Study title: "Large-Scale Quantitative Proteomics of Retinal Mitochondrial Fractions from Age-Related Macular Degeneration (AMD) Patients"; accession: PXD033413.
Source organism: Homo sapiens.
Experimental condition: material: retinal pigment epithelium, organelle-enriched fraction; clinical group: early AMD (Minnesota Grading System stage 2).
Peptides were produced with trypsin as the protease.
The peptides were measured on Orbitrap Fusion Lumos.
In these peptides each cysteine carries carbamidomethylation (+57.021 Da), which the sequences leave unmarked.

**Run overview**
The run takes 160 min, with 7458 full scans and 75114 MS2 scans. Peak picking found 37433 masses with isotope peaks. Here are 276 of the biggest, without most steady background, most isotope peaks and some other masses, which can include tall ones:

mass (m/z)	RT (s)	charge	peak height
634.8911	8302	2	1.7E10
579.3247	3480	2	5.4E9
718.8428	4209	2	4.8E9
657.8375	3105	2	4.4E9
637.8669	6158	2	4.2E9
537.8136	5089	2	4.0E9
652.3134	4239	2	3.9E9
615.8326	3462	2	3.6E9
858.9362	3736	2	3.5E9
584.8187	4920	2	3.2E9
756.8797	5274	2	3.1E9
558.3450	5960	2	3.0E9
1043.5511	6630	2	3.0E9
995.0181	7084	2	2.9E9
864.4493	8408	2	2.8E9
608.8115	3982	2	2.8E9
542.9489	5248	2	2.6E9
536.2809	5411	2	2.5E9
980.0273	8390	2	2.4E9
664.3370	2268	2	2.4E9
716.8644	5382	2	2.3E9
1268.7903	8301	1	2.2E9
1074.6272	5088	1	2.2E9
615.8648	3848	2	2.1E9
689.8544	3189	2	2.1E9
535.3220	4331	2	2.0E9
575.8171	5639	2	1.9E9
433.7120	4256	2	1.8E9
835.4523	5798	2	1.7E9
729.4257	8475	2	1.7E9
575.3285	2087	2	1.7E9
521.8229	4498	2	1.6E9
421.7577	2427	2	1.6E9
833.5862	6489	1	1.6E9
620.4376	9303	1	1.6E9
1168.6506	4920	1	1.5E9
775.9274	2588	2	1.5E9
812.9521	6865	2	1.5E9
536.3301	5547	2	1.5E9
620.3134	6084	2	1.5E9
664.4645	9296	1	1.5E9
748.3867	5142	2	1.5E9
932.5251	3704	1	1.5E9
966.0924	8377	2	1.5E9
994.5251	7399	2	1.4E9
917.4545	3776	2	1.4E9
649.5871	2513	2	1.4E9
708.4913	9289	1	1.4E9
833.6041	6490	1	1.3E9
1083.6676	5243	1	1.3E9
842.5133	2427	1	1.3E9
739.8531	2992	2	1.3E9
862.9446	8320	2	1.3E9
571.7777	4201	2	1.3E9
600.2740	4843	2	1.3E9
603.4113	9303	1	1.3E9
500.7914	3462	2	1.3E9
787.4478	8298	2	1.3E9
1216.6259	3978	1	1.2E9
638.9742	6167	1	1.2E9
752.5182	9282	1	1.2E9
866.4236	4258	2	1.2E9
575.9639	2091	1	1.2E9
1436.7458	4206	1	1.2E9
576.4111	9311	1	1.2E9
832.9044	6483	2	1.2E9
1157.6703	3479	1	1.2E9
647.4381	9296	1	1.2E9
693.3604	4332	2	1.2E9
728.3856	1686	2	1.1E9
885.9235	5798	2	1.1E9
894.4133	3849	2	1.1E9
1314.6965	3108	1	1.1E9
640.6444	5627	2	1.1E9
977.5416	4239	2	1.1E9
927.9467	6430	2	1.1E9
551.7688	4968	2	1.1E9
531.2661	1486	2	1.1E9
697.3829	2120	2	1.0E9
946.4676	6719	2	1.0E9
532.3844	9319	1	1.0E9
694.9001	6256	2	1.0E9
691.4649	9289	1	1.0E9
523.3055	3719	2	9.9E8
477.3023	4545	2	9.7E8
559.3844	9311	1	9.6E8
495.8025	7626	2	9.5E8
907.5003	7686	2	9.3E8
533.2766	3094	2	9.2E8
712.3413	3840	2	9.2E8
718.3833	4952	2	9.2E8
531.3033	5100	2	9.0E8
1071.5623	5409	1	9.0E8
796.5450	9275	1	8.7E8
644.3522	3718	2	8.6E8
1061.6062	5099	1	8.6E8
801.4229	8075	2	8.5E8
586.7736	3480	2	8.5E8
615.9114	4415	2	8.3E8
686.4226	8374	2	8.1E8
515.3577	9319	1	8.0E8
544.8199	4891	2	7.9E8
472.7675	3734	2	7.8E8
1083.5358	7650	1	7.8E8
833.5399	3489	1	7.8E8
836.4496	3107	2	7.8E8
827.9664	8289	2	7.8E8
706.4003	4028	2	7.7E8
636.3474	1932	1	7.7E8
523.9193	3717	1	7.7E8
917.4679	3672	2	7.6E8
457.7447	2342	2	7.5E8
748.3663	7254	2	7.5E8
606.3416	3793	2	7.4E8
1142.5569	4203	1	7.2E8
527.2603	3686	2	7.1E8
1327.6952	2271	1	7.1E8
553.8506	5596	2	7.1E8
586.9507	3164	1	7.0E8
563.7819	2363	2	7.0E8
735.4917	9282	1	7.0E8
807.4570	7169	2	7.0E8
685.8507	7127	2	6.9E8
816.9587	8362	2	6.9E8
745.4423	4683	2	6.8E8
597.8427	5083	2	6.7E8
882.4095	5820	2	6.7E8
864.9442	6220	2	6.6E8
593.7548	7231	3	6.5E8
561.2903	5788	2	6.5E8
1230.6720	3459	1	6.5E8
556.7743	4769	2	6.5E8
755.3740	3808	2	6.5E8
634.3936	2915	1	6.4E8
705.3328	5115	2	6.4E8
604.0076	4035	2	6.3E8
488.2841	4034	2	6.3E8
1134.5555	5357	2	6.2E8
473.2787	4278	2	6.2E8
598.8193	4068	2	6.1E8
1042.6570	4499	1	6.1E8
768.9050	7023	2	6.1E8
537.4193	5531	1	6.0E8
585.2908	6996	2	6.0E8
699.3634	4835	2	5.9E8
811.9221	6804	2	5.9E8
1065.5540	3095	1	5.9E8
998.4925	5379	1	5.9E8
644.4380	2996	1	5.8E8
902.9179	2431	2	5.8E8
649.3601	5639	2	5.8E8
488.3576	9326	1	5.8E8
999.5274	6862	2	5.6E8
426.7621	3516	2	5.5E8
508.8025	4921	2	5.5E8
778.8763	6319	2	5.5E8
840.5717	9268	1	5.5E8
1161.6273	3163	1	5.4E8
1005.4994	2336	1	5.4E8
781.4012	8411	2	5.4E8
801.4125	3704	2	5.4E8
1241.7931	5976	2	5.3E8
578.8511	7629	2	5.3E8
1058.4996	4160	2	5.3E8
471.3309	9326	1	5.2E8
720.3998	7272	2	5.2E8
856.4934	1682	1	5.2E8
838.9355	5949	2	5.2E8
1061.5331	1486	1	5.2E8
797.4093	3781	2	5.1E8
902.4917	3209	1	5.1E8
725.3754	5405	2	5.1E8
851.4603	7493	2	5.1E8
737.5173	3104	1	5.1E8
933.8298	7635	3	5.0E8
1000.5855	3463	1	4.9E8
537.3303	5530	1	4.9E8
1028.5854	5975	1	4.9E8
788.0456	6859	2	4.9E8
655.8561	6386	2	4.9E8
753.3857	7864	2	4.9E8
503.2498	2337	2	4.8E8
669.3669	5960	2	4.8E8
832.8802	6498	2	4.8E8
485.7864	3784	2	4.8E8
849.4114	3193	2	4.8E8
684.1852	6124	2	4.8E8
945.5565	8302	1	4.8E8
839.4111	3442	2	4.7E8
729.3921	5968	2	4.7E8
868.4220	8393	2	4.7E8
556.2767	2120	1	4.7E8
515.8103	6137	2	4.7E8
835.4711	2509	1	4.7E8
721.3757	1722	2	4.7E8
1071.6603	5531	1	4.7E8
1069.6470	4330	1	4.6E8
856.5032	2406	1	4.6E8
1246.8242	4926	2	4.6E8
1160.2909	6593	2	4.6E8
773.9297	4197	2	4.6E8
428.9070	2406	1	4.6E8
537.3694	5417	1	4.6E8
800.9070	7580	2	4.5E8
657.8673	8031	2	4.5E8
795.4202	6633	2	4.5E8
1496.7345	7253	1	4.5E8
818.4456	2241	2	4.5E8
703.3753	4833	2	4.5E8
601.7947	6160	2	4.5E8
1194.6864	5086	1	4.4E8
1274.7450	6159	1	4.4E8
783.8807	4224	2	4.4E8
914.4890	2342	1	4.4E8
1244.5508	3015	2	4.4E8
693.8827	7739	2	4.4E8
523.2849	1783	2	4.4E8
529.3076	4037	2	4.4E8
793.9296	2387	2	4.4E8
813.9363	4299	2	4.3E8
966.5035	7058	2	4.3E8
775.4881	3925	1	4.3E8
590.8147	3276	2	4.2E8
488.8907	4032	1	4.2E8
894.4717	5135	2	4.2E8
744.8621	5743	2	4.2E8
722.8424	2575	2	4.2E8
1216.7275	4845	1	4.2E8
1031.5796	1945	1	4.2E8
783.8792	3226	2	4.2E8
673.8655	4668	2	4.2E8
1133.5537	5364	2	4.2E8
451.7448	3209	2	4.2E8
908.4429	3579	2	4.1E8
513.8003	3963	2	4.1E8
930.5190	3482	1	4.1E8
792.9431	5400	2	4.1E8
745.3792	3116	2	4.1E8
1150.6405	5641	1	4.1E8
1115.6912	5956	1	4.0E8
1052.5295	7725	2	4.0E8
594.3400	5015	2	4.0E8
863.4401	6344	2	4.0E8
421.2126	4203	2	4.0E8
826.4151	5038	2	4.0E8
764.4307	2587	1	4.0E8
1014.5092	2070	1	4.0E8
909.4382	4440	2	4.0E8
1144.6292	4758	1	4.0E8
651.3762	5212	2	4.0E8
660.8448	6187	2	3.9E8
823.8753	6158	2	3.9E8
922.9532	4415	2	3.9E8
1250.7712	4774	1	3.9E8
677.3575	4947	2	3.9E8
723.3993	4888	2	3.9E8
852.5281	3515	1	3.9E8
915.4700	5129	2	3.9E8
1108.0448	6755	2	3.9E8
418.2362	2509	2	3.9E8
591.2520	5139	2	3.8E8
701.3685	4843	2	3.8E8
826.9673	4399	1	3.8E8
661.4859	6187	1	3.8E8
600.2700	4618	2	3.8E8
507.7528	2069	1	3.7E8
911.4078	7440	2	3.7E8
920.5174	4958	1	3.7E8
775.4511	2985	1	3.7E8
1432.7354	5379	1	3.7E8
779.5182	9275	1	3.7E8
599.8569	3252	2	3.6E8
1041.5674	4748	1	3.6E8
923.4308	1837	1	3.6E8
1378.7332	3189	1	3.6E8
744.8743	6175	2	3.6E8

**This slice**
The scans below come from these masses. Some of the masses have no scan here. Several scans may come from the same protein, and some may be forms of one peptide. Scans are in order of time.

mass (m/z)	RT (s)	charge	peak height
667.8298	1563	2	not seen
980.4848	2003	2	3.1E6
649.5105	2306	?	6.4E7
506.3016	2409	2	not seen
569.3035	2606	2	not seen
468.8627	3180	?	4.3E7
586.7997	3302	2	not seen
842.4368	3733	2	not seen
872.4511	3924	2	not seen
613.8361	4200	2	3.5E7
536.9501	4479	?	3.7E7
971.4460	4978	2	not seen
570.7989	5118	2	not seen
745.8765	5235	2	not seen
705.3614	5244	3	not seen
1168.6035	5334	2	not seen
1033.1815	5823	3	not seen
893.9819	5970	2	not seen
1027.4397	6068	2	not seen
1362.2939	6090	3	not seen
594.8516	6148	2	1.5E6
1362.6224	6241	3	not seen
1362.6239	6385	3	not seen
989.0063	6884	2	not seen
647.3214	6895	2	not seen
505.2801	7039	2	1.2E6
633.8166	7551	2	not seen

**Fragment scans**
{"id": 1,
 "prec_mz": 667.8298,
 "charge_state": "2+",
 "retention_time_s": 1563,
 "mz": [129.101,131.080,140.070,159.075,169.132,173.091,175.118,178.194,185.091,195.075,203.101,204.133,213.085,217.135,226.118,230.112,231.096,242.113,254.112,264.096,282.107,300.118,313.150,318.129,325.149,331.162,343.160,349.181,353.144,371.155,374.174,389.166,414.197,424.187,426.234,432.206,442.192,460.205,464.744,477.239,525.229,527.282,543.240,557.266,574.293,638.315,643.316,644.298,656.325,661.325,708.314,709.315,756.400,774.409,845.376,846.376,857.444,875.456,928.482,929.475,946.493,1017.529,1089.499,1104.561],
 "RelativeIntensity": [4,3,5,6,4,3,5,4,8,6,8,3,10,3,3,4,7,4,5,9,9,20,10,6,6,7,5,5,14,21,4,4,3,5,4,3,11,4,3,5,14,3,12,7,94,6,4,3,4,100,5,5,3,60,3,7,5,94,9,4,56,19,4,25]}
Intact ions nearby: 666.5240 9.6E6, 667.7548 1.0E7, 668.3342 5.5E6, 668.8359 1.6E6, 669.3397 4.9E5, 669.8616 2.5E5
Assignment: ETSAATLSPGASSR - 0.99
From: Testis-expressed protein 264 (TEX264, Q9Y6I9)
Assigned peaks: y7 (661.325); y6 (574.293); y9 (875.456); y8 (774.409); y10 (946.493); y12 (1104.561); b4-H2O (371.155); b3-H2O (300.118); y11 (1017.529); b6-H2O (543.240); b5-H2O (442.192); int SPGA (313.150); b2-H2O (213.085); y10-H2O (928.482); int SP (185.091); a2 (203.101); int TSAA (331.162); b2 (231.096); y6-NH3 (557.266); int SA (159.075); b3 (318.129); y1 (175.118); y5 (477.239); y3 (349.181); y9-H2O (857.444); b4 (389.166); y10-NH3 (929.475); b7-H2O (656.325); int SAA (230.112); y7-H2O (643.316); int SPG (242.113); b5 (460.205); y7-NH3 (644.298); int AT (173.091); int PGA (226.118); a5 (432.206); int SA-CO (131.080); y8-H2O (756.400); y10-H2O++ (464.744)

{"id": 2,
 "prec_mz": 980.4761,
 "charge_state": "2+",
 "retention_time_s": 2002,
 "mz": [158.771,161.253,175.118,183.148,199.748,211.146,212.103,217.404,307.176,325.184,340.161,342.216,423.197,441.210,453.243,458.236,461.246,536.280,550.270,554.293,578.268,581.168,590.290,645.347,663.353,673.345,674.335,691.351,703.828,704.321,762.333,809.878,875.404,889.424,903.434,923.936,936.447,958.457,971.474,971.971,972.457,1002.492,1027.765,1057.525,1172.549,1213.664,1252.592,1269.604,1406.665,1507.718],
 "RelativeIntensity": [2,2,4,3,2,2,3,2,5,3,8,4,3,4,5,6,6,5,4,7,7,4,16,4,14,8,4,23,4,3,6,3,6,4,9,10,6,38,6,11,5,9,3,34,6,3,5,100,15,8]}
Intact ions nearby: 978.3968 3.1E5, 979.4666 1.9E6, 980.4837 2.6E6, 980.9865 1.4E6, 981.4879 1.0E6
Assignment: LPNQTHPDVPVGDESQAR - 0.99
From: Serine--tRNA ligase, mitochondrial (SARS2, Q9NP81)
Assigned peaks: y12 (1269.604); y9 (958.457); y10 (1057.525); b6 (691.351); y5 (590.290); y13 (1406.665); a6 (663.353); prec-NH3++ (971.971); y17++ (923.936); b9 (1002.492); b8 (903.434); y14 (1507.718); b6-H2O (673.345); int PNQ (340.161); y11-NH3++ (578.268); b5 (554.293); y4 (461.246); y11 (1172.549); y7 (762.333); prec-H2O++ (971.474); y16++ (875.404); b4 (453.243); y12-NH3 (1252.592); b5-H2O (536.280); b3-H2O (307.176); y1 (175.118); int PNQT (441.210); b10++ (550.270); b6-NH3 (674.335); y13++ (703.828); a2 (183.148); b3 (325.184); y15-NH3++ (809.878); int PN (212.103); b2 (211.146)

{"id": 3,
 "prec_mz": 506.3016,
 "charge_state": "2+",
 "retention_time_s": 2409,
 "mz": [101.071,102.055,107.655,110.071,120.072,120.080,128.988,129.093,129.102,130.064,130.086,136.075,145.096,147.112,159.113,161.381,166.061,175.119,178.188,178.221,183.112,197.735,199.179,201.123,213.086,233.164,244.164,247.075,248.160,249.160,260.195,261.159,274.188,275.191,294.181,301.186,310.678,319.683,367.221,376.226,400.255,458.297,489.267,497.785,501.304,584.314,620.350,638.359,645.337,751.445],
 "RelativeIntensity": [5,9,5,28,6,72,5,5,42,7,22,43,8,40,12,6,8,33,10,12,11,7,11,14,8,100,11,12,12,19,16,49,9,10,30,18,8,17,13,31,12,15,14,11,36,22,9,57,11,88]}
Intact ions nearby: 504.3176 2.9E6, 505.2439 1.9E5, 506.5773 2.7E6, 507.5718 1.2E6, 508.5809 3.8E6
Assignment: FIIHTVGPK - 0.99
From: Ganglioside-induced differentiation-associated protein 2 (GDAP2, Q9NXN4)
Assigned peaks: a2 (233.164); y7 (751.445); immonium F (120.080); y6 (638.359); b2 (261.159); y1-H2O (129.102); y1 (147.112); y5 (501.304); y7++ (376.226); immonium H (110.071); y1-NH3 (130.086); y3 (301.186); y6++ (319.683); int TV (201.123); y7-H2O++ (367.221); y4 (400.255); prec-NH3++ (497.785); int TV-H2O (183.112); y2 (244.164); y6-H2O (620.350); y6-H2O++ (310.678)

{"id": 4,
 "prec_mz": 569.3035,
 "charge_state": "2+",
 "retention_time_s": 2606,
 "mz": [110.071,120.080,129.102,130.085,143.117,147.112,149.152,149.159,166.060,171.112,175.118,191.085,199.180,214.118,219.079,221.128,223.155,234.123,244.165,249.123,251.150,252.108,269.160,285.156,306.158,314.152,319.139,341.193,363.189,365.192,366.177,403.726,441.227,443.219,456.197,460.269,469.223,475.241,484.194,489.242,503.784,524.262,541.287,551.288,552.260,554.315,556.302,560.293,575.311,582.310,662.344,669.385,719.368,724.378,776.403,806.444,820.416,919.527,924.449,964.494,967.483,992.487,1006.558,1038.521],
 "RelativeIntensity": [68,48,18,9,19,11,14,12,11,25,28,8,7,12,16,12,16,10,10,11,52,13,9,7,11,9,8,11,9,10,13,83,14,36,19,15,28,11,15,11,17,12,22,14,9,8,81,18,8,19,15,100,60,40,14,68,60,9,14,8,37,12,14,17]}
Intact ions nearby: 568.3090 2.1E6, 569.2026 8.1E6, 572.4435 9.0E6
Assignment: MSIHLIHMR - 0.99
From: HIG1 domain family member 1A, mitochondrial (HIGD1A, Q9Y241) (or a close relative)
Assigned peaks: y5 (669.385); y6++ (403.726); y4 (556.302); immonium H (110.071); y6 (806.444); int IH (251.150); y3 (443.219); y1 (175.118); b4 (469.223); b5 (582.310); prec-H2O++ (560.293); y8++ (503.784); int IH-CO (223.155); b2 (219.079); y7++ (460.269); y8 (1006.558); a4 (441.227); y2 (306.158); b3-H2O (314.152); y7 (919.527); a2 (191.085); a5 (554.315)
Probable co-eluting peptide: VAFTGSTEIGR, 2+, precursor 569.30. Ions: b2 (171.112); y5 (575.311); y6 (662.344); y7 (719.368); y8 (820.416); y9 (967.483); y10 (1038.521)

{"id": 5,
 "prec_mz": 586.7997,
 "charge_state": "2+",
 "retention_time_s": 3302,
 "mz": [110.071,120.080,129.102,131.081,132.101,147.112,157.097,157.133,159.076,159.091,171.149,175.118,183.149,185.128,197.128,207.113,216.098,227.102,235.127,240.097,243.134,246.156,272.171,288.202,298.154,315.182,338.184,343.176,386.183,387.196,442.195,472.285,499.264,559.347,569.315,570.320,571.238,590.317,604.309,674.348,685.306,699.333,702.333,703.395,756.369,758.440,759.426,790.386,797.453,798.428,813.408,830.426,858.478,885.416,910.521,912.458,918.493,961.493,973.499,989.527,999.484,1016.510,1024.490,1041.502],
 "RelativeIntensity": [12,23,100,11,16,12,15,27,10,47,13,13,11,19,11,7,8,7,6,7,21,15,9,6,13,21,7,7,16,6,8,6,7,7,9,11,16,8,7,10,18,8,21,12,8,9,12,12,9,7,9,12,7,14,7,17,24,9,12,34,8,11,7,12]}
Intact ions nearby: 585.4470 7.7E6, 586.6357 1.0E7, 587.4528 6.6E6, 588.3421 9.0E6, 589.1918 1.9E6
Assignment: GVWKPETNEI - 0.99
From: Trimeric intracellular cation channel type A (TMEM38A, Q9H6F2)
Assigned peaks: a2 (129.102); immonium W (159.091); a3 (315.182); y2-H2O (243.134); y6 (702.333); y6-NH3 (685.306); b8 (912.458); int PETNE (571.238); y1 (132.101); b2 (157.097); y7 (830.426); b9 (1041.502); y8 (1016.510); y7-NH3 (813.408); int PETN (442.195); y8-NH3 (999.484); b9-NH3 (1024.490); b7 (798.428); b3 (343.176)

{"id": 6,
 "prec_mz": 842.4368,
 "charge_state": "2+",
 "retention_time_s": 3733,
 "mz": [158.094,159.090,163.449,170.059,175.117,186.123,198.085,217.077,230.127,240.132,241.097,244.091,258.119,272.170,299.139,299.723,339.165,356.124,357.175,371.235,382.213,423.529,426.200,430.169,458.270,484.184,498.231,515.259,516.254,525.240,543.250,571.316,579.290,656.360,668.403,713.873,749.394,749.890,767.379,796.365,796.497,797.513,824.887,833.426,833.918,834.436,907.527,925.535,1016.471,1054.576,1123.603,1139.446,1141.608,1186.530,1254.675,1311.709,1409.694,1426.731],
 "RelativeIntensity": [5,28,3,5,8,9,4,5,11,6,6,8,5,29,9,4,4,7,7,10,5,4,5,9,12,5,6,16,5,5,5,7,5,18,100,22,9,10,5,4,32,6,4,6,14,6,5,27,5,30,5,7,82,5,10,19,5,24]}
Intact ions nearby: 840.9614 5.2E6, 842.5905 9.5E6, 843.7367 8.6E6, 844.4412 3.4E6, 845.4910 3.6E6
Assignment: WAN(+0.98)GLSEEKPLSVPR - 0.99
From: Transmembrane protein 161A (TMEM161A, Q9NX61)
Assigned peaks: y6 (668.403); y10 (1141.608); y7 (796.497); y9 (1054.576); y2 (272.170); immonium W (159.090); y8 (925.535); y13 (1426.731); y13++ (713.873); y12 (1311.709); y12++ (656.360); a5 (515.259); prec-NH3++ (833.918); y4 (458.270); a2 (230.127); y3 (371.235); y14++ 13C (749.890); y11 (1254.675); y14++ (749.394); b4 (430.169); y1 (175.117); int AN(+0.98)G (244.091); y10++ (571.316); int AN(+0.98)GL (357.175); b3-NH3 (356.124); prec-H2O++ (833.426); b5 (543.250); b2 (258.119); y1-NH3 (158.094); y13-NH3 (1409.694); int SE (217.077); y10-H2O (1123.603); y8-H2O (907.527); b9 (1016.471); b5-H2O (525.240)

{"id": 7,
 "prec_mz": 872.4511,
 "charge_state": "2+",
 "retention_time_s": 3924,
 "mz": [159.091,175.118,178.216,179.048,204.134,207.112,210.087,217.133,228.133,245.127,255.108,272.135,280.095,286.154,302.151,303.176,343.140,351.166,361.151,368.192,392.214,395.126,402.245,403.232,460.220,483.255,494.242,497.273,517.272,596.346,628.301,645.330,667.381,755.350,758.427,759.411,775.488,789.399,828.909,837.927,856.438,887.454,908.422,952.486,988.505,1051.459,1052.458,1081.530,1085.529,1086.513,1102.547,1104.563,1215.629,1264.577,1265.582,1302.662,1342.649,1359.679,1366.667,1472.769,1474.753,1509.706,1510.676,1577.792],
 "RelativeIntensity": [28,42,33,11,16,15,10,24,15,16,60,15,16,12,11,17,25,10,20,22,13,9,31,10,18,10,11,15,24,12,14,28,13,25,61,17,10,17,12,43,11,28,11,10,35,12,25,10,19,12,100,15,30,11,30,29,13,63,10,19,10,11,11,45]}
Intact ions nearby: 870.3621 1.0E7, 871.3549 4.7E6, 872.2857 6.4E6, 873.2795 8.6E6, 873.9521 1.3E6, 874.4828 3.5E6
Assignment: R(+0.98)NLGSINTELQDVQR - 0.99
From: Vesicle-trafficking protein SEC22b (SEC22B, O75396)
Assigned peaks: y9 (1102.547); y12 (1359.679); b2-NH3 (255.108); y1 (175.118); y8 (988.505); y3 (402.245); y10 (1215.629); y11 (1302.662); y5 (645.330); y7 (887.454); y4 (517.272); b3-NH3 (368.192); y13 (1472.769); y9-NH3 (1085.529); y2 (303.176); int NL (228.133); b2 (272.135); y5-NH3 (628.301); b12 (1342.649); y2-NH3 (286.154)

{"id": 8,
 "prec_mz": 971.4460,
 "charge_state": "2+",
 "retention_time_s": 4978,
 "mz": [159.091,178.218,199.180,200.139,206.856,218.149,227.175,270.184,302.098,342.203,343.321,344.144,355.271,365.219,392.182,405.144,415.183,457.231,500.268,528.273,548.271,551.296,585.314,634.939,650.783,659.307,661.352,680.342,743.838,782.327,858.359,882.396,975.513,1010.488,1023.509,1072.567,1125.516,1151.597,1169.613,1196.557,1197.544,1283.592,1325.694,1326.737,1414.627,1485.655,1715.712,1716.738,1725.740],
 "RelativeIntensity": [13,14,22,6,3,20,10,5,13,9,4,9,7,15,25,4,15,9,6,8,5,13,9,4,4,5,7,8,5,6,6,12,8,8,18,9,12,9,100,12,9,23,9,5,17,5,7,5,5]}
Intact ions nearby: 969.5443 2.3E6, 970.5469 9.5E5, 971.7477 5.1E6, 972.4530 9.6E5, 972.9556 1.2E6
Assignment: LLDDAM(+15.99)AADKSDEWFAK - 0.99
From: Glyoxalase domain-containing protein 4 (GLOD4, Q9HC38)
Assigned peaks: a2 (199.180); y2 (218.149); y12 (1414.627); int LDDA (415.183); y3 (365.219); immonium W (159.091); int DDA (302.098); y4 (551.296); y10 (1196.557); y7 (882.396); y9 (1125.516); b2 (227.175); b3 (342.203); b4 (457.231); int LDD (344.144); y5 (680.342); b5 (528.273); y8 (1010.488); y15 (1715.712); y2-H2O (200.139); a5 (500.268); y15++ (858.359); y13 (1485.655); int DAM(+15.99)A (405.144)
Probable co-eluting peptide: LYDILGVPPGASENELKK, 2+, precursor 972.03. Ions: b3 (392.182); y9 (975.513); y10 (1072.567); y11 (1169.613); y13 (1325.694)

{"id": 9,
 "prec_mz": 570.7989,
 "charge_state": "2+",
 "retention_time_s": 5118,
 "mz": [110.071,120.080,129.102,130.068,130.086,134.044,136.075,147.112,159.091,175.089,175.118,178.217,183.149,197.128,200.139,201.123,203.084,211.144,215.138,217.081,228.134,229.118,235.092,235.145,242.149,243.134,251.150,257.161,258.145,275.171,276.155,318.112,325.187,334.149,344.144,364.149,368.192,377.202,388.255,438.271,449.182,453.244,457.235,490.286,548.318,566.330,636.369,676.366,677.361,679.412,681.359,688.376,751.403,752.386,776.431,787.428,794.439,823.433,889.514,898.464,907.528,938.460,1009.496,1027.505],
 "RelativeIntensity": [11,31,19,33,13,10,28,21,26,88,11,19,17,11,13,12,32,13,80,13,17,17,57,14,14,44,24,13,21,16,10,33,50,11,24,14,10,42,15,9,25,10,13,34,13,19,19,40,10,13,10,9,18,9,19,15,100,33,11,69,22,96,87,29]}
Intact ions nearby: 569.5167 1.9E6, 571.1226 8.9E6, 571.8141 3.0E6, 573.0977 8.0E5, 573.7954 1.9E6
Assignment: IEFDTFIQK - 0.99
From: Vesicle-trafficking protein SEC22b (SEC22B, O75396)
Assigned peaks: y8-H2O (1009.496); a2 (215.138); y7 (898.464); b2 (243.134); immonium F (120.080); y8 (1027.505); y2-NH3 (258.145); y1 (147.112); y5 (636.369); y1-H2O (129.102); y6 (751.403); y2 (275.171); y3 (388.255); int FDT (364.149); y2-H2O (257.161); y1-NH3 (130.086)

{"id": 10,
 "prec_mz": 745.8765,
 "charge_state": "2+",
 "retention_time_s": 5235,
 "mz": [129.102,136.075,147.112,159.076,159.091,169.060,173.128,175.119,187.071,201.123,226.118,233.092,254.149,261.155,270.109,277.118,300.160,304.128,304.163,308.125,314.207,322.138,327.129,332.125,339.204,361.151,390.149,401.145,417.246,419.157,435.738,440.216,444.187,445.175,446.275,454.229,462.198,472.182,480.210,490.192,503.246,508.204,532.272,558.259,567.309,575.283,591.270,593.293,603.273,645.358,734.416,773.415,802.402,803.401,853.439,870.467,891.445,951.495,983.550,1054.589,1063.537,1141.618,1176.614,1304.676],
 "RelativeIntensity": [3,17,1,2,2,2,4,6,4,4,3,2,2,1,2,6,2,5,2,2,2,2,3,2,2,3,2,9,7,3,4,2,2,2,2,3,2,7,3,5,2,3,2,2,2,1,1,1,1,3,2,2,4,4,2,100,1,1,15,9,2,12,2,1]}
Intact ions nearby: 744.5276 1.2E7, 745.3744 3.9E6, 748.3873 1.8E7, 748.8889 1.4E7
Assignment: EGYSALPQLDIER - 0.99
From: Serine--tRNA ligase, mitochondrial (SARS2, Q9NP81)
Assigned peaks: y7 (870.467); immonium Y (136.075); y8 (983.550); y10 (1141.618); y9 (1054.589); y3 (417.246); y1 (175.119); b5-H2O (490.192); y7++ (435.738); b2 (187.071); b4-H2O (419.157); y5 (645.358); b5 (508.204); int PQLD (454.229); int PQ (226.118); a5 (480.210); y7-NH3 (853.439); y6 (773.415); y4 (532.272); b3-H2O (332.125); int LPQ (339.204); a2 (159.076); b2-H2O (169.060); a3 (322.138); int GYS (308.125); y2 (304.163); b6-H2O (603.273); y11 (1304.676)

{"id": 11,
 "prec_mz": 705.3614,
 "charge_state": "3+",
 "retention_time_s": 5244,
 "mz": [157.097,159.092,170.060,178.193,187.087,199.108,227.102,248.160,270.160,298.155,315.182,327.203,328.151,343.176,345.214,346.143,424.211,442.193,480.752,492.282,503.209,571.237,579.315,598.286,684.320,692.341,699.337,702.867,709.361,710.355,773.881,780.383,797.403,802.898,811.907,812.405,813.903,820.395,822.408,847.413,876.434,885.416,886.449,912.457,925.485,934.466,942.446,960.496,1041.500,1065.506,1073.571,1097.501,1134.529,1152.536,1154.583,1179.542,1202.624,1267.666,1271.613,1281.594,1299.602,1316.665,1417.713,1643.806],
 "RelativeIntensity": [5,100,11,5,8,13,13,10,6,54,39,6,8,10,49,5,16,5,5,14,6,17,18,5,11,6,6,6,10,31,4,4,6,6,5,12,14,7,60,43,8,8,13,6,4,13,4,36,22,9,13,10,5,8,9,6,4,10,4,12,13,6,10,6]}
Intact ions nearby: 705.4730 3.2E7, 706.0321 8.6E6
Relative to scan 5, the neutral mass is about 941.48 Da heavier. The peaks in common include that scan's b2, b3, b8 and b9. Shifted by that mass: that scan's y1 to 1073.571 (y9 here), y6 to 1643.806 (y14 here).
Assignment: GVWKPETNEILHMSFPTK - 0.99
From: Trimeric intracellular cation channel type A (TMEM38A, Q9H6F2)
Assigned peaks: immonium W (159.092); y14++ (822.408); y3 (345.214); y7 (847.413); a3 (315.182); y8 (960.496); y6 (710.355); b9 (1041.500); y5 (579.315); int PETNE (571.237); y7++ (424.211); y4 (492.282); int PE (227.102); y15++ (886.449); int PT (199.108); y9 (1073.571); int PETNEI (684.320); b3 (343.176); y2 (248.160); y12++ (709.361); y12 (1417.713); b11 (1267.666); b10 (1154.583); b15-H2O++ (876.434); int PET (328.151); y3-H2O (327.203); b8 (912.457); b12++ (702.867); y14 (1643.806); y6-H2O (692.341); int HMSF (503.209); b14-H2O++ (802.898); y11 (1316.665); b2 (157.097); y8++ (480.752); int PETN (442.193); b14++ (811.907); y10 (1202.624); y13++ (773.881)

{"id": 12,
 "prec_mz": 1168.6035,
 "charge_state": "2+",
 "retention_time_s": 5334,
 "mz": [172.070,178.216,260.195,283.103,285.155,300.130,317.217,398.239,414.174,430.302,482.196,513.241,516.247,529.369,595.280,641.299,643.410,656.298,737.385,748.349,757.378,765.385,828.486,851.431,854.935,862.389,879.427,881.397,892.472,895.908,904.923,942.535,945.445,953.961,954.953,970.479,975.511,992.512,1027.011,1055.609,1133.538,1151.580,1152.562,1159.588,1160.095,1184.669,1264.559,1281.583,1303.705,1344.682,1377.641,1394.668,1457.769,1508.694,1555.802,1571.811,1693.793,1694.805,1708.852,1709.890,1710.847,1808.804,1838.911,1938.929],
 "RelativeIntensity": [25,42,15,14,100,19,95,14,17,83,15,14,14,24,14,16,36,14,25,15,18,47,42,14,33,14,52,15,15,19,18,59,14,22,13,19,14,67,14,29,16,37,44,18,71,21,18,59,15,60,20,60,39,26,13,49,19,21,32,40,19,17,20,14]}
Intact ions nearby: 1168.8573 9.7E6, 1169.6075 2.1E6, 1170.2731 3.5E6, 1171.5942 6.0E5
Assignment: NGLLTEHNICEINGQNVIGLK - 0.99
From: Syntenin-1 (SDCBP, O00560)
Assigned peaks: b3 (285.155); y3 (317.217); y4 (430.302); prec-NH3++ (1160.095); b9 (992.512); y12 (1344.682); b12 (1394.668); b11 (1281.583); y9 (942.535); b8 (879.427); y14 (1571.811); b7 (765.385); y8 (828.486); y13 (1457.769); y6 (643.410); y15++ (854.935); y15 (1708.852); y10 (1055.609); b13 (1508.694); b2 (172.070); a7 (737.385); y5 (529.369); b17++ (953.961); b15 13C (1694.805); y11 (1184.669); b12-NH3 (1377.641); int NGQ (300.130); b16-NH3++ (895.908); b15 (1693.793); b11-NH3 (1264.559); prec-H2O++ (1159.588); int NGQN (414.174); b11++ (641.299); b7-NH3 (748.349); y2 (260.195); int TEHN (482.196); int ICEI (516.247); a8 (851.431); b8-NH3 (862.389); b17-NH3++ (945.445); b4 (398.239)

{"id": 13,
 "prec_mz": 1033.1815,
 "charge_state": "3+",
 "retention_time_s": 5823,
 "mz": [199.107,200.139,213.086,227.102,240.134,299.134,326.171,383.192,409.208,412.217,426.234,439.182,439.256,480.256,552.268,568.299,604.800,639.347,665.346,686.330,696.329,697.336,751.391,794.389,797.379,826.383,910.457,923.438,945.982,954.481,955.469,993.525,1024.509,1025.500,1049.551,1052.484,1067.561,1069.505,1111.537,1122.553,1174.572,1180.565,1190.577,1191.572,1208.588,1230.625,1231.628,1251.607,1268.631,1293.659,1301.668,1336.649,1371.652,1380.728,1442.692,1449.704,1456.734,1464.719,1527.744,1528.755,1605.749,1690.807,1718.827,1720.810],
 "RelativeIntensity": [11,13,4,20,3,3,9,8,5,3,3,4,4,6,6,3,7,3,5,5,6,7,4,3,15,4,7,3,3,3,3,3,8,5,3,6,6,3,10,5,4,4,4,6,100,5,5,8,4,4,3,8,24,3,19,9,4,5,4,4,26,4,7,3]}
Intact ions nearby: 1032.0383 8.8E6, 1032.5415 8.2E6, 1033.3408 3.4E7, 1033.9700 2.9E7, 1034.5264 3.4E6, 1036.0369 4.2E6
Assignment: AKPEPDILEEEKIYAYPSNITSETGFR - 0.99
From: Transmembrane protein 192 (TMEM192, Q8IY95)
Assigned peaks: y11 (1208.588); y14 (1605.749); y12 (1371.652); int PE (227.102); y13 (1442.692); y7 (797.379); b2 (200.139); int PE-CO (199.107); y10 (1111.537); int PDI (326.171); y25++ (1449.704); y23++ (1336.649); b11 (1251.607); y9 (1024.509); y8 (910.457); y15 (1718.827); y11++ (604.800); int PDILEE (697.336); y6 (696.329); int PEPDI (552.268); y4 (480.256); y11-NH3 (1191.572); b4-NH3 (409.208); y21++ (1230.625); int PEPDIL (665.346); b10 (1122.553); y12++ (686.330); int PD (213.086); int PEPD (439.182); b7 (751.391); int PDIL (439.256); y11-H2O (1190.577); int PDILE (568.299); int PSN (299.134); int PSNI (412.217); b9 (993.525); b4 (426.234)

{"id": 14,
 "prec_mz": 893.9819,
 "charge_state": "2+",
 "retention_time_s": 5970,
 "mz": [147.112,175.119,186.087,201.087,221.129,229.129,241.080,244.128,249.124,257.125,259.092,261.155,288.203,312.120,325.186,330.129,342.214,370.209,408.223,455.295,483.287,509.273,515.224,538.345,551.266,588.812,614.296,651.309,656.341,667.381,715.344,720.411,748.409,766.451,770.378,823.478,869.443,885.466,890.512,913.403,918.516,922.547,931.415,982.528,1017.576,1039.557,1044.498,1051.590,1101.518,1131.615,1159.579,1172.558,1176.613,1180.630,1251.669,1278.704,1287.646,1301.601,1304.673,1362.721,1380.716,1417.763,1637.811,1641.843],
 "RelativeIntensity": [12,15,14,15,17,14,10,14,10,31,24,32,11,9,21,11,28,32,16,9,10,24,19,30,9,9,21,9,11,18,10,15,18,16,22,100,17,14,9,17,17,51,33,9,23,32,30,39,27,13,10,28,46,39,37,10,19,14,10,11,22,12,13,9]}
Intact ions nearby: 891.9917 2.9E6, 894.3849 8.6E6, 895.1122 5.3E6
Assignment: GAGALLQHGLVNFTFNK - 0.99
From: Serine--tRNA ligase, mitochondrial (SARS2, Q9NP81)
Assigned peaks: y10 (1176.613); y2 (261.155); b5 (370.209); y9 (1039.557); b4 (257.125); a5 (342.214); y4 (509.273); b11 (1017.576); y6 (770.378); y11-NH3 (1287.646); b8 (748.409); y7 (869.443); b10 (918.516); y3 (408.223); a8 (720.411); prec-NH3++ (885.466); y2-NH3 (244.128); b3 (186.087); a4 (229.129); b12 (1131.615); y12 (1417.763); y1 (147.112); b14-NH3 (1362.721); y5 (656.341); b6 (483.287); y10-NH3 (1159.579); y11 (1304.673); b13 (1278.704); a6 (455.295); y8 (982.528); y10++ (588.812)

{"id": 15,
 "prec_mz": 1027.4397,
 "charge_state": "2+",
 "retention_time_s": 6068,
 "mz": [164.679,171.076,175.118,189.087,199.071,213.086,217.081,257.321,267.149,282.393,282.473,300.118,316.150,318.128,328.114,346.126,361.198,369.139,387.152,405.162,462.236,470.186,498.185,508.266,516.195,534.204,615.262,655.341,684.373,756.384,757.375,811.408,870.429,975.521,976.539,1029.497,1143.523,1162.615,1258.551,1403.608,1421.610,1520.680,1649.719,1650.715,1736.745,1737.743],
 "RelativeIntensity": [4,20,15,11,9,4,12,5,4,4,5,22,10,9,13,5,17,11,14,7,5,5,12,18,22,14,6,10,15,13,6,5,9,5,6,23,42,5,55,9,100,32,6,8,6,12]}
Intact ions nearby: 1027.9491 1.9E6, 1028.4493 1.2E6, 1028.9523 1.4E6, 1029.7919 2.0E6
Assignment: STESEVYDDGTNTFFWR - 0.99
From: Phosphatidylserine synthase 2 (PTDSS2, Q9BVG9)
Assigned peaks: y11 (1421.610); y10 (1258.551); y9 (1143.523); y12 (1520.680); b3-H2O (300.118); b5-H2O (516.195); b2-H2O (171.076); y3 (508.266); y2 (361.198); y1 (175.118); b4-H2O (387.152); b5 (534.204); int ESE-H2O (328.114); y5 (756.384); int ES (217.081); y14 13C (1737.743); b2 (189.087); y4 (655.341); int SEV (316.150); int ES-H2O (199.071); y11-H2O (1403.608); y6 (870.429); b3 (318.128); y13 13C (1650.715); b4 (405.162); y14 (1736.745); y13 (1649.719); b6-H2O (615.262); int ESE (346.126)

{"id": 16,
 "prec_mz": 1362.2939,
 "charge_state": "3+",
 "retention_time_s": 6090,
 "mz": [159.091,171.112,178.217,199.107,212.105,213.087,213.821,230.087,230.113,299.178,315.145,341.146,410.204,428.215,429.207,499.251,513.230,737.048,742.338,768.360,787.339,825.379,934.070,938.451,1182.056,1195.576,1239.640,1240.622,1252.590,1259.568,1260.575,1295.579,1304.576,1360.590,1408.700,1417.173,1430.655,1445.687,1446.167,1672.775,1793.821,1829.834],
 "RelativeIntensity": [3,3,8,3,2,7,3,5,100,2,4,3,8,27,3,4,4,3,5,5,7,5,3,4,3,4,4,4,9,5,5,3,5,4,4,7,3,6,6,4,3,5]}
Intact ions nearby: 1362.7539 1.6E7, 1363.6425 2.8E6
Assignment: WQNKDDQGSTVGNGDQHPLGLDEDLLGPGVAEGEGAPTPN - 0.90
From: Phosphatidylserine synthase 2 (PTDSS2, Q9BVG9)
Assigned peaks: y2 (230.113); y4 (428.215); y14 (1252.590); y4-H2O (410.204); y2-NH3 (213.087); b26++ (1417.173); b6 (787.339); b27++ (1445.687); b11 13C (1260.575); y8 (742.338); b11 (1259.568); y13 (1195.576); b25++ (1360.590); y5 (499.251); b2 (315.145); b22++ (1182.056); b35++ (1793.821); b24-NH3++ (1295.579); int PT (199.107); b13 (1430.655); int LG (171.112); immonium W (159.091); y2-H2O (212.105)

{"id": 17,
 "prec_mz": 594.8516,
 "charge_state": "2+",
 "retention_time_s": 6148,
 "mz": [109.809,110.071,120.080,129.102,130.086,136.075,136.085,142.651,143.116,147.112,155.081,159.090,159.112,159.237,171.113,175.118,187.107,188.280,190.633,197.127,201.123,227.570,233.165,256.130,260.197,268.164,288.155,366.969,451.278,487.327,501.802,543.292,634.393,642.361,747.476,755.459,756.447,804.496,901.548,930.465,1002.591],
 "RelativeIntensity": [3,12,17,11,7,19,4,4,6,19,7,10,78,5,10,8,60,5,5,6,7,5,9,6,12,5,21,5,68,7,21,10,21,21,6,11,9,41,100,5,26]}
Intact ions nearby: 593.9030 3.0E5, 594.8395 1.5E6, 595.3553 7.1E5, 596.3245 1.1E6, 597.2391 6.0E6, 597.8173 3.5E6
Assignment: SVTPGLFQVLK - 0.99
From: Solute carrier family 25 member 33 (SLC25A33, Q9BSK2)
Assigned peaks: y8 (901.548); a2 (159.112); y8++ (451.278); b2 (187.107); y7 (804.496); y9 (1002.591); y9++ (501.802); int PGLFQV (642.361); y5 (634.393); b3 (288.155); y1 (147.112); immonium F (120.080); y2 (260.197); y1-H2O (129.102); int PGLFQ (543.292); int GL (171.113); y4 (487.327); y1-NH3 (130.086); int PG (155.081); int VT (201.123); int TPG (256.130); int GL-CO (143.116); y6 (747.476); int PGL (268.164)

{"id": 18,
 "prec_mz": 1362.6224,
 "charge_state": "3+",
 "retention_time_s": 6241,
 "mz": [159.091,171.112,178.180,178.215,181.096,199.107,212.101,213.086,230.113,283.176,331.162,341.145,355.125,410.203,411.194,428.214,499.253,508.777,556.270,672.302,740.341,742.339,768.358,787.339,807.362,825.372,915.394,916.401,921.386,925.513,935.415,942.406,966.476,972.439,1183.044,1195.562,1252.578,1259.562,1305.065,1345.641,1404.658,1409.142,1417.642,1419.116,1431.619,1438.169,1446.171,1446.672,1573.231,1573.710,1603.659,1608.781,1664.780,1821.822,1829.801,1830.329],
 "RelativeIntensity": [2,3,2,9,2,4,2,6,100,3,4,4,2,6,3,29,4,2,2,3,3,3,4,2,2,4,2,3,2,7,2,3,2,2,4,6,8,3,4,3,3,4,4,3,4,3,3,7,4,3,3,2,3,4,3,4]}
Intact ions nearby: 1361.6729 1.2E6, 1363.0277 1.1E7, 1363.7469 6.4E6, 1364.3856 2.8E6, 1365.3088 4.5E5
Relative to scan 16, the neutral mass is about 0.99 Da heavier. The peaks in common include that scan's b6, b11, y2, y4, y5, y8, y13 and y14. Shifted by that mass, divided by the ion's charge: that scan's b13 to 1431.619, b26++ to 1417.642, b27++ to 1446.171.
Assignment: WQNKDDQGSTVGN(+0.98)GDQHPLGLDEDLLGPGVAEGEGAPTPN - 0.85
From: Phosphatidylserine synthase 2 (PTDSS2, Q9BVG9)
Assigned peaks: y2 (230.113); y4 (428.214); y14 (1252.578); b27++ 13C (1446.672); y13 (1195.562); y2-NH3 (213.086); y4-H2O (410.203); b13 (1431.619); y3 (331.162); b26++ (1417.642); b26-NH3++ (1409.142); y5 (499.253); int PT (199.107); b36++ (1829.801); b11 (1259.562); b15 (1603.659); int LG (171.112); y8 (742.339); b27++ (1446.171); y4-NH3 (411.194); b5 (672.302); y10 (942.406); b6 (787.339); y6 (556.270); b7 (915.394); int PT-H2O (181.096); immonium W (159.091); y2-H2O (212.101)

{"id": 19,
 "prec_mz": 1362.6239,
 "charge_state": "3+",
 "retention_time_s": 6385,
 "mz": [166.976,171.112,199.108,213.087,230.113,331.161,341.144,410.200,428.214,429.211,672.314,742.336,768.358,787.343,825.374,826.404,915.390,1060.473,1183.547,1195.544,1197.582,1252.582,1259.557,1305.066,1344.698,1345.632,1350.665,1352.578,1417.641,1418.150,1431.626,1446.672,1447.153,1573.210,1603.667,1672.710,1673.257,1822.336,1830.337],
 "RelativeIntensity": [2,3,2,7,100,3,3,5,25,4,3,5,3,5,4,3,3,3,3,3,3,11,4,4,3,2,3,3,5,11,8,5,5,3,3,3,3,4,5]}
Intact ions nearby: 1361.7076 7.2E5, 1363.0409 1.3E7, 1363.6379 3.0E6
Same precursor as scan 18, but 2 min later. Recurring here: that scan's b15, b26++, y2, y3, y4, y8, y13 and y14.
Assignment: WQNKDDQGSTVGN(+0.98)GDQHPLGLDEDLLGPGVAEGEGAPTPN - 0.85
From: Phosphatidylserine synthase 2 (PTDSS2, Q9BVG9)
Assigned peaks: y2 (230.113); y4 (428.214); y14 (1252.582); b26++ 13C (1418.150); b13 (1431.626); y2-NH3 (213.087); b26++ (1417.641); y8 (742.336); b6 (787.343); y4-H2O (410.200); b11 (1259.557); y3 (331.161); b25-NH3++ (1352.578); y13 (1195.544); b5 (672.314); int LG (171.112); b15 (1603.667); b7 (915.390); int PT (199.108)

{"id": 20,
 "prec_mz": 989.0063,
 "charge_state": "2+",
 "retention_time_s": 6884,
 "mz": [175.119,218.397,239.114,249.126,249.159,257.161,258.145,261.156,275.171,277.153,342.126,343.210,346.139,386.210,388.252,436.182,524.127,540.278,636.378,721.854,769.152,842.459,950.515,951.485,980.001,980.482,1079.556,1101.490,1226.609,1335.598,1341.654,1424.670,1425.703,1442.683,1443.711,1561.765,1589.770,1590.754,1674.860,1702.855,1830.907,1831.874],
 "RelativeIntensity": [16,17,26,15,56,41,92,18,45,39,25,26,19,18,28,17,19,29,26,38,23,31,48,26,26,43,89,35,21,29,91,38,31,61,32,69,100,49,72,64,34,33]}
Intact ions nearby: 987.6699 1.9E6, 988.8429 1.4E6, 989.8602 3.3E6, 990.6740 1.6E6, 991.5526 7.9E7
Relative to scan 9, this peptide measures about 836.41 Da heavier. Shared peaks include scan 9's y2, y3 and y5. Moved by the same mass: that scan's b2 to 1079.556 (b9 here).
Assignment: VSRPYSFIEFDTFIQK - 0.99
From: Vesicle-trafficking protein SEC22b (SEC22B, O75396)
Assigned peaks: b13 (1589.770); y2-NH3 (258.145); b11 (1341.654); b9 (1079.556); a14 (1674.860); a13 (1561.765); b14 (1702.855); b12 (1442.683); b8 (950.515); y2 (275.171); prec-NH3++ (980.482); y2-H2O (257.161); b12-H2O (1424.670); b12++ (721.854); b15 (1830.907); b9++ (540.278); y3 (388.252); prec-H2O++ (980.001); b3 (343.210); y5 (636.378); b10 (1226.609); int TF (249.126)

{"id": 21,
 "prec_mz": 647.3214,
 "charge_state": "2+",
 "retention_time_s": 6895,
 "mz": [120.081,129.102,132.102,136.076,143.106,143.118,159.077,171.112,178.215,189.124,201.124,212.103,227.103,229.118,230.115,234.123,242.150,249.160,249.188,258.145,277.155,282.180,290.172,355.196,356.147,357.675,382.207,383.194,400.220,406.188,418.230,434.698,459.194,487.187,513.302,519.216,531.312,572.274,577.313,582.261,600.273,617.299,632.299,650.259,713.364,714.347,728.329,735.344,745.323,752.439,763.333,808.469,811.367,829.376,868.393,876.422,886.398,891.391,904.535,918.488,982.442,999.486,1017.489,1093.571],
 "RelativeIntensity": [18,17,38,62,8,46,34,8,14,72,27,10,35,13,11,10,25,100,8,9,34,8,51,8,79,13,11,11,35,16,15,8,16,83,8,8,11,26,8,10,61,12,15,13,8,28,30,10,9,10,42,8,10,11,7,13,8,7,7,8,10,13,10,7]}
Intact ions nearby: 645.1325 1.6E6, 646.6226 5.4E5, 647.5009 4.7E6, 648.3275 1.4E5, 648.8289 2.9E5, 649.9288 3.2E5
Assignment: IYPEEMIQTGI - 0.99
From: V-type proton ATPase subunit B, brain isoform (ATP6V1B2, P21281) (or a close relative)
Assigned peaks: a2 (249.160); int PEEM (487.187); int PEE (356.147); y2 (189.124); immonium Y (136.076); int PEEMI (600.273); y3 (290.172); b6 (763.333); y1 (132.102); y4-H2O (400.220); b2 (277.155); int PEEMIQ (728.329); y4 (418.230); b5 (632.299); y9-H2O (999.486); b7 (876.422); y5 (531.312); a6 (735.344); y9 (1017.489); b6-H2O (745.323); y5-H2O (513.302); y2-H2O (171.112)

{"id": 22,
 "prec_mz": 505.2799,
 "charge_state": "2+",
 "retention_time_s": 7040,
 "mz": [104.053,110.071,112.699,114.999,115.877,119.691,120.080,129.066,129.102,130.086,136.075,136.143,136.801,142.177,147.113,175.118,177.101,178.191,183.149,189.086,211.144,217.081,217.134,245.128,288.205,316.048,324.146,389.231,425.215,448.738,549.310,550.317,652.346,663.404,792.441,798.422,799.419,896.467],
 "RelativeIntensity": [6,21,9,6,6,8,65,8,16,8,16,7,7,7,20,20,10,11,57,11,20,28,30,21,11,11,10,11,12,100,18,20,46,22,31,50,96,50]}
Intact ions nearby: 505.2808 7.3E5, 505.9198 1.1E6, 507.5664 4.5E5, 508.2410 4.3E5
Assignment: LPFINFMK - 0.99
From: Arylsulfatase K (ARSK, Q6UWY0)
Assigned peaks: y7++ (448.738); y6 (799.419); immonium F (120.080); a2 (183.149); y7 (896.467); y5 (652.346); int PF-CO (217.134); int PF (245.128); y1 (147.113); b2 (211.144); y1-H2O (129.102); y1-NH3 (130.086); immonium M (104.053)

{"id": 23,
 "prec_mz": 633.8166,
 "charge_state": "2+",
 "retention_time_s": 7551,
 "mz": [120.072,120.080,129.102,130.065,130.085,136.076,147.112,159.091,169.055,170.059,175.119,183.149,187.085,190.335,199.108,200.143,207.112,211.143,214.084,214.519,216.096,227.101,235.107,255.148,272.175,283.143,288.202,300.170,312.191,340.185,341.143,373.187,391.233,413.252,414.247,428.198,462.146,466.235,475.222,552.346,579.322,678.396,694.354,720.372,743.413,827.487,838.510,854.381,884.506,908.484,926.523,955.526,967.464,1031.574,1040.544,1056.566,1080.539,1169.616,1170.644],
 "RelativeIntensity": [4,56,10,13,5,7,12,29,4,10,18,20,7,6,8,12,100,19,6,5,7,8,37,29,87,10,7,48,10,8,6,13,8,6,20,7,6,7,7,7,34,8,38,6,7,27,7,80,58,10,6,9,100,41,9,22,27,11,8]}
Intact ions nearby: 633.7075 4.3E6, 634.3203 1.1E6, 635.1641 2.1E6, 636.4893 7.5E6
Assignment: WLLCN(+0.98)GSLFR - 0.99
From: Transmembrane protein 161A (TMEM161A, Q9NX61)
Assigned peaks: y8 (967.464); a2 (272.175); y7 (854.381); immonium F (120.080); b2 (300.170); y6 (694.354); y5 (579.322); immonium W (159.091); y9 (1080.539); y1 (175.119); b3 (413.252)

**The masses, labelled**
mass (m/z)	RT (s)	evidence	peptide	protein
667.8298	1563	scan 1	ETSAATLSPGASSR	TEX264
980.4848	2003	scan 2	LPNQTHPDVPVGDESQAR	SARS2
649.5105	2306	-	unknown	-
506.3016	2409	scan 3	FIIHTVGPK	GDAP2
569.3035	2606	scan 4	MSIHLIHMR	HIGD1A (or a close relative)
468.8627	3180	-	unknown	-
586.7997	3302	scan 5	GVWKPETNEI	TMEM38A
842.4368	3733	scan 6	WAN(+0.98)GLSEEKPLSVPR	TMEM161A
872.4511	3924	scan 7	R(+0.98)NLGSINTELQDVQR	SEC22B
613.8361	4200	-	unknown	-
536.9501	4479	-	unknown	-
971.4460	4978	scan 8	LLDDAM(+15.99)AADKSDEWFAK	GLOD4
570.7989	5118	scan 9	IEFDTFIQK	SEC22B
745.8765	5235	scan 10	EGYSALPQLDIER	SARS2
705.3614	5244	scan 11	GVWKPETNEILHMSFPTK	TMEM38A
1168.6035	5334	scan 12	NGLLTEHNICEINGQNVIGLK	SDCBP
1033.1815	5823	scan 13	AKPEPDILEEEKIYAYPSNITSETGFR	TMEM192
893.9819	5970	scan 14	GAGALLQHGLVNFTFNK	SARS2
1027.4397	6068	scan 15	STESEVYDDGTNTFFWR	PTDSS2
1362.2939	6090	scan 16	WQNKDDQGSTVGNGDQHPLGLDEDLLGPGVAEGEGAPTPN	PTDSS2
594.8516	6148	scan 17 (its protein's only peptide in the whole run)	SVTPGLFQVLK	SLC25A33 (rests on one peptide)
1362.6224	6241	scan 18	WQNKDDQGSTVGN(+0.98)GDQHPLGLDEDLLGPGVAEGEGAPTPN	PTDSS2
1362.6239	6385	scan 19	WQNKDDQGSTVGN(+0.98)GDQHPLGLDEDLLGPGVAEGEGAPTPN	PTDSS2
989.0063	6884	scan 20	VSRPYSFIEFDTFIQK	SEC22B
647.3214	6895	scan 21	IYPEEMIQTGI	ATP6V1B2 (or a close relative)
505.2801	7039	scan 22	LPFINFMK	ARSK
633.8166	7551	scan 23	WLLCN(+0.98)GSLFR	TMEM161A

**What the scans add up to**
- Scans 2, 10 and 14: 3 peptides of Serine--tRNA ligase, mitochondrial (SARS2, Q9NP81). These scans cover residues 50-62, 170-187 and 233-249 of its 518 residues.
- Scans 5 and 11: 2 peptides of Trimeric intracellular cation channel type A (TMEM38A, Q9H6F2). These scans cover residues 171-188 of its 299 residues.
- Scans 6 and 23: 2 peptides of Transmembrane protein 161A (TMEM161A, Q9NX61). These scans cover residues 30-39 and 64-78 of its 479 residues.
- Scans 7, 9 and 20: 3 peptides of Vesicle-trafficking protein SEC22b (SEC22B, O75396). These scans cover residues 106-121 and 133-147 of its 215 residues.
- Scans 15, 16, 18 and 19: 2 peptides of Phosphatidylserine synthase 2 (PTDSS2, Q9BVG9). These scans cover residues 46-62 and 448-487 of its 487 residues.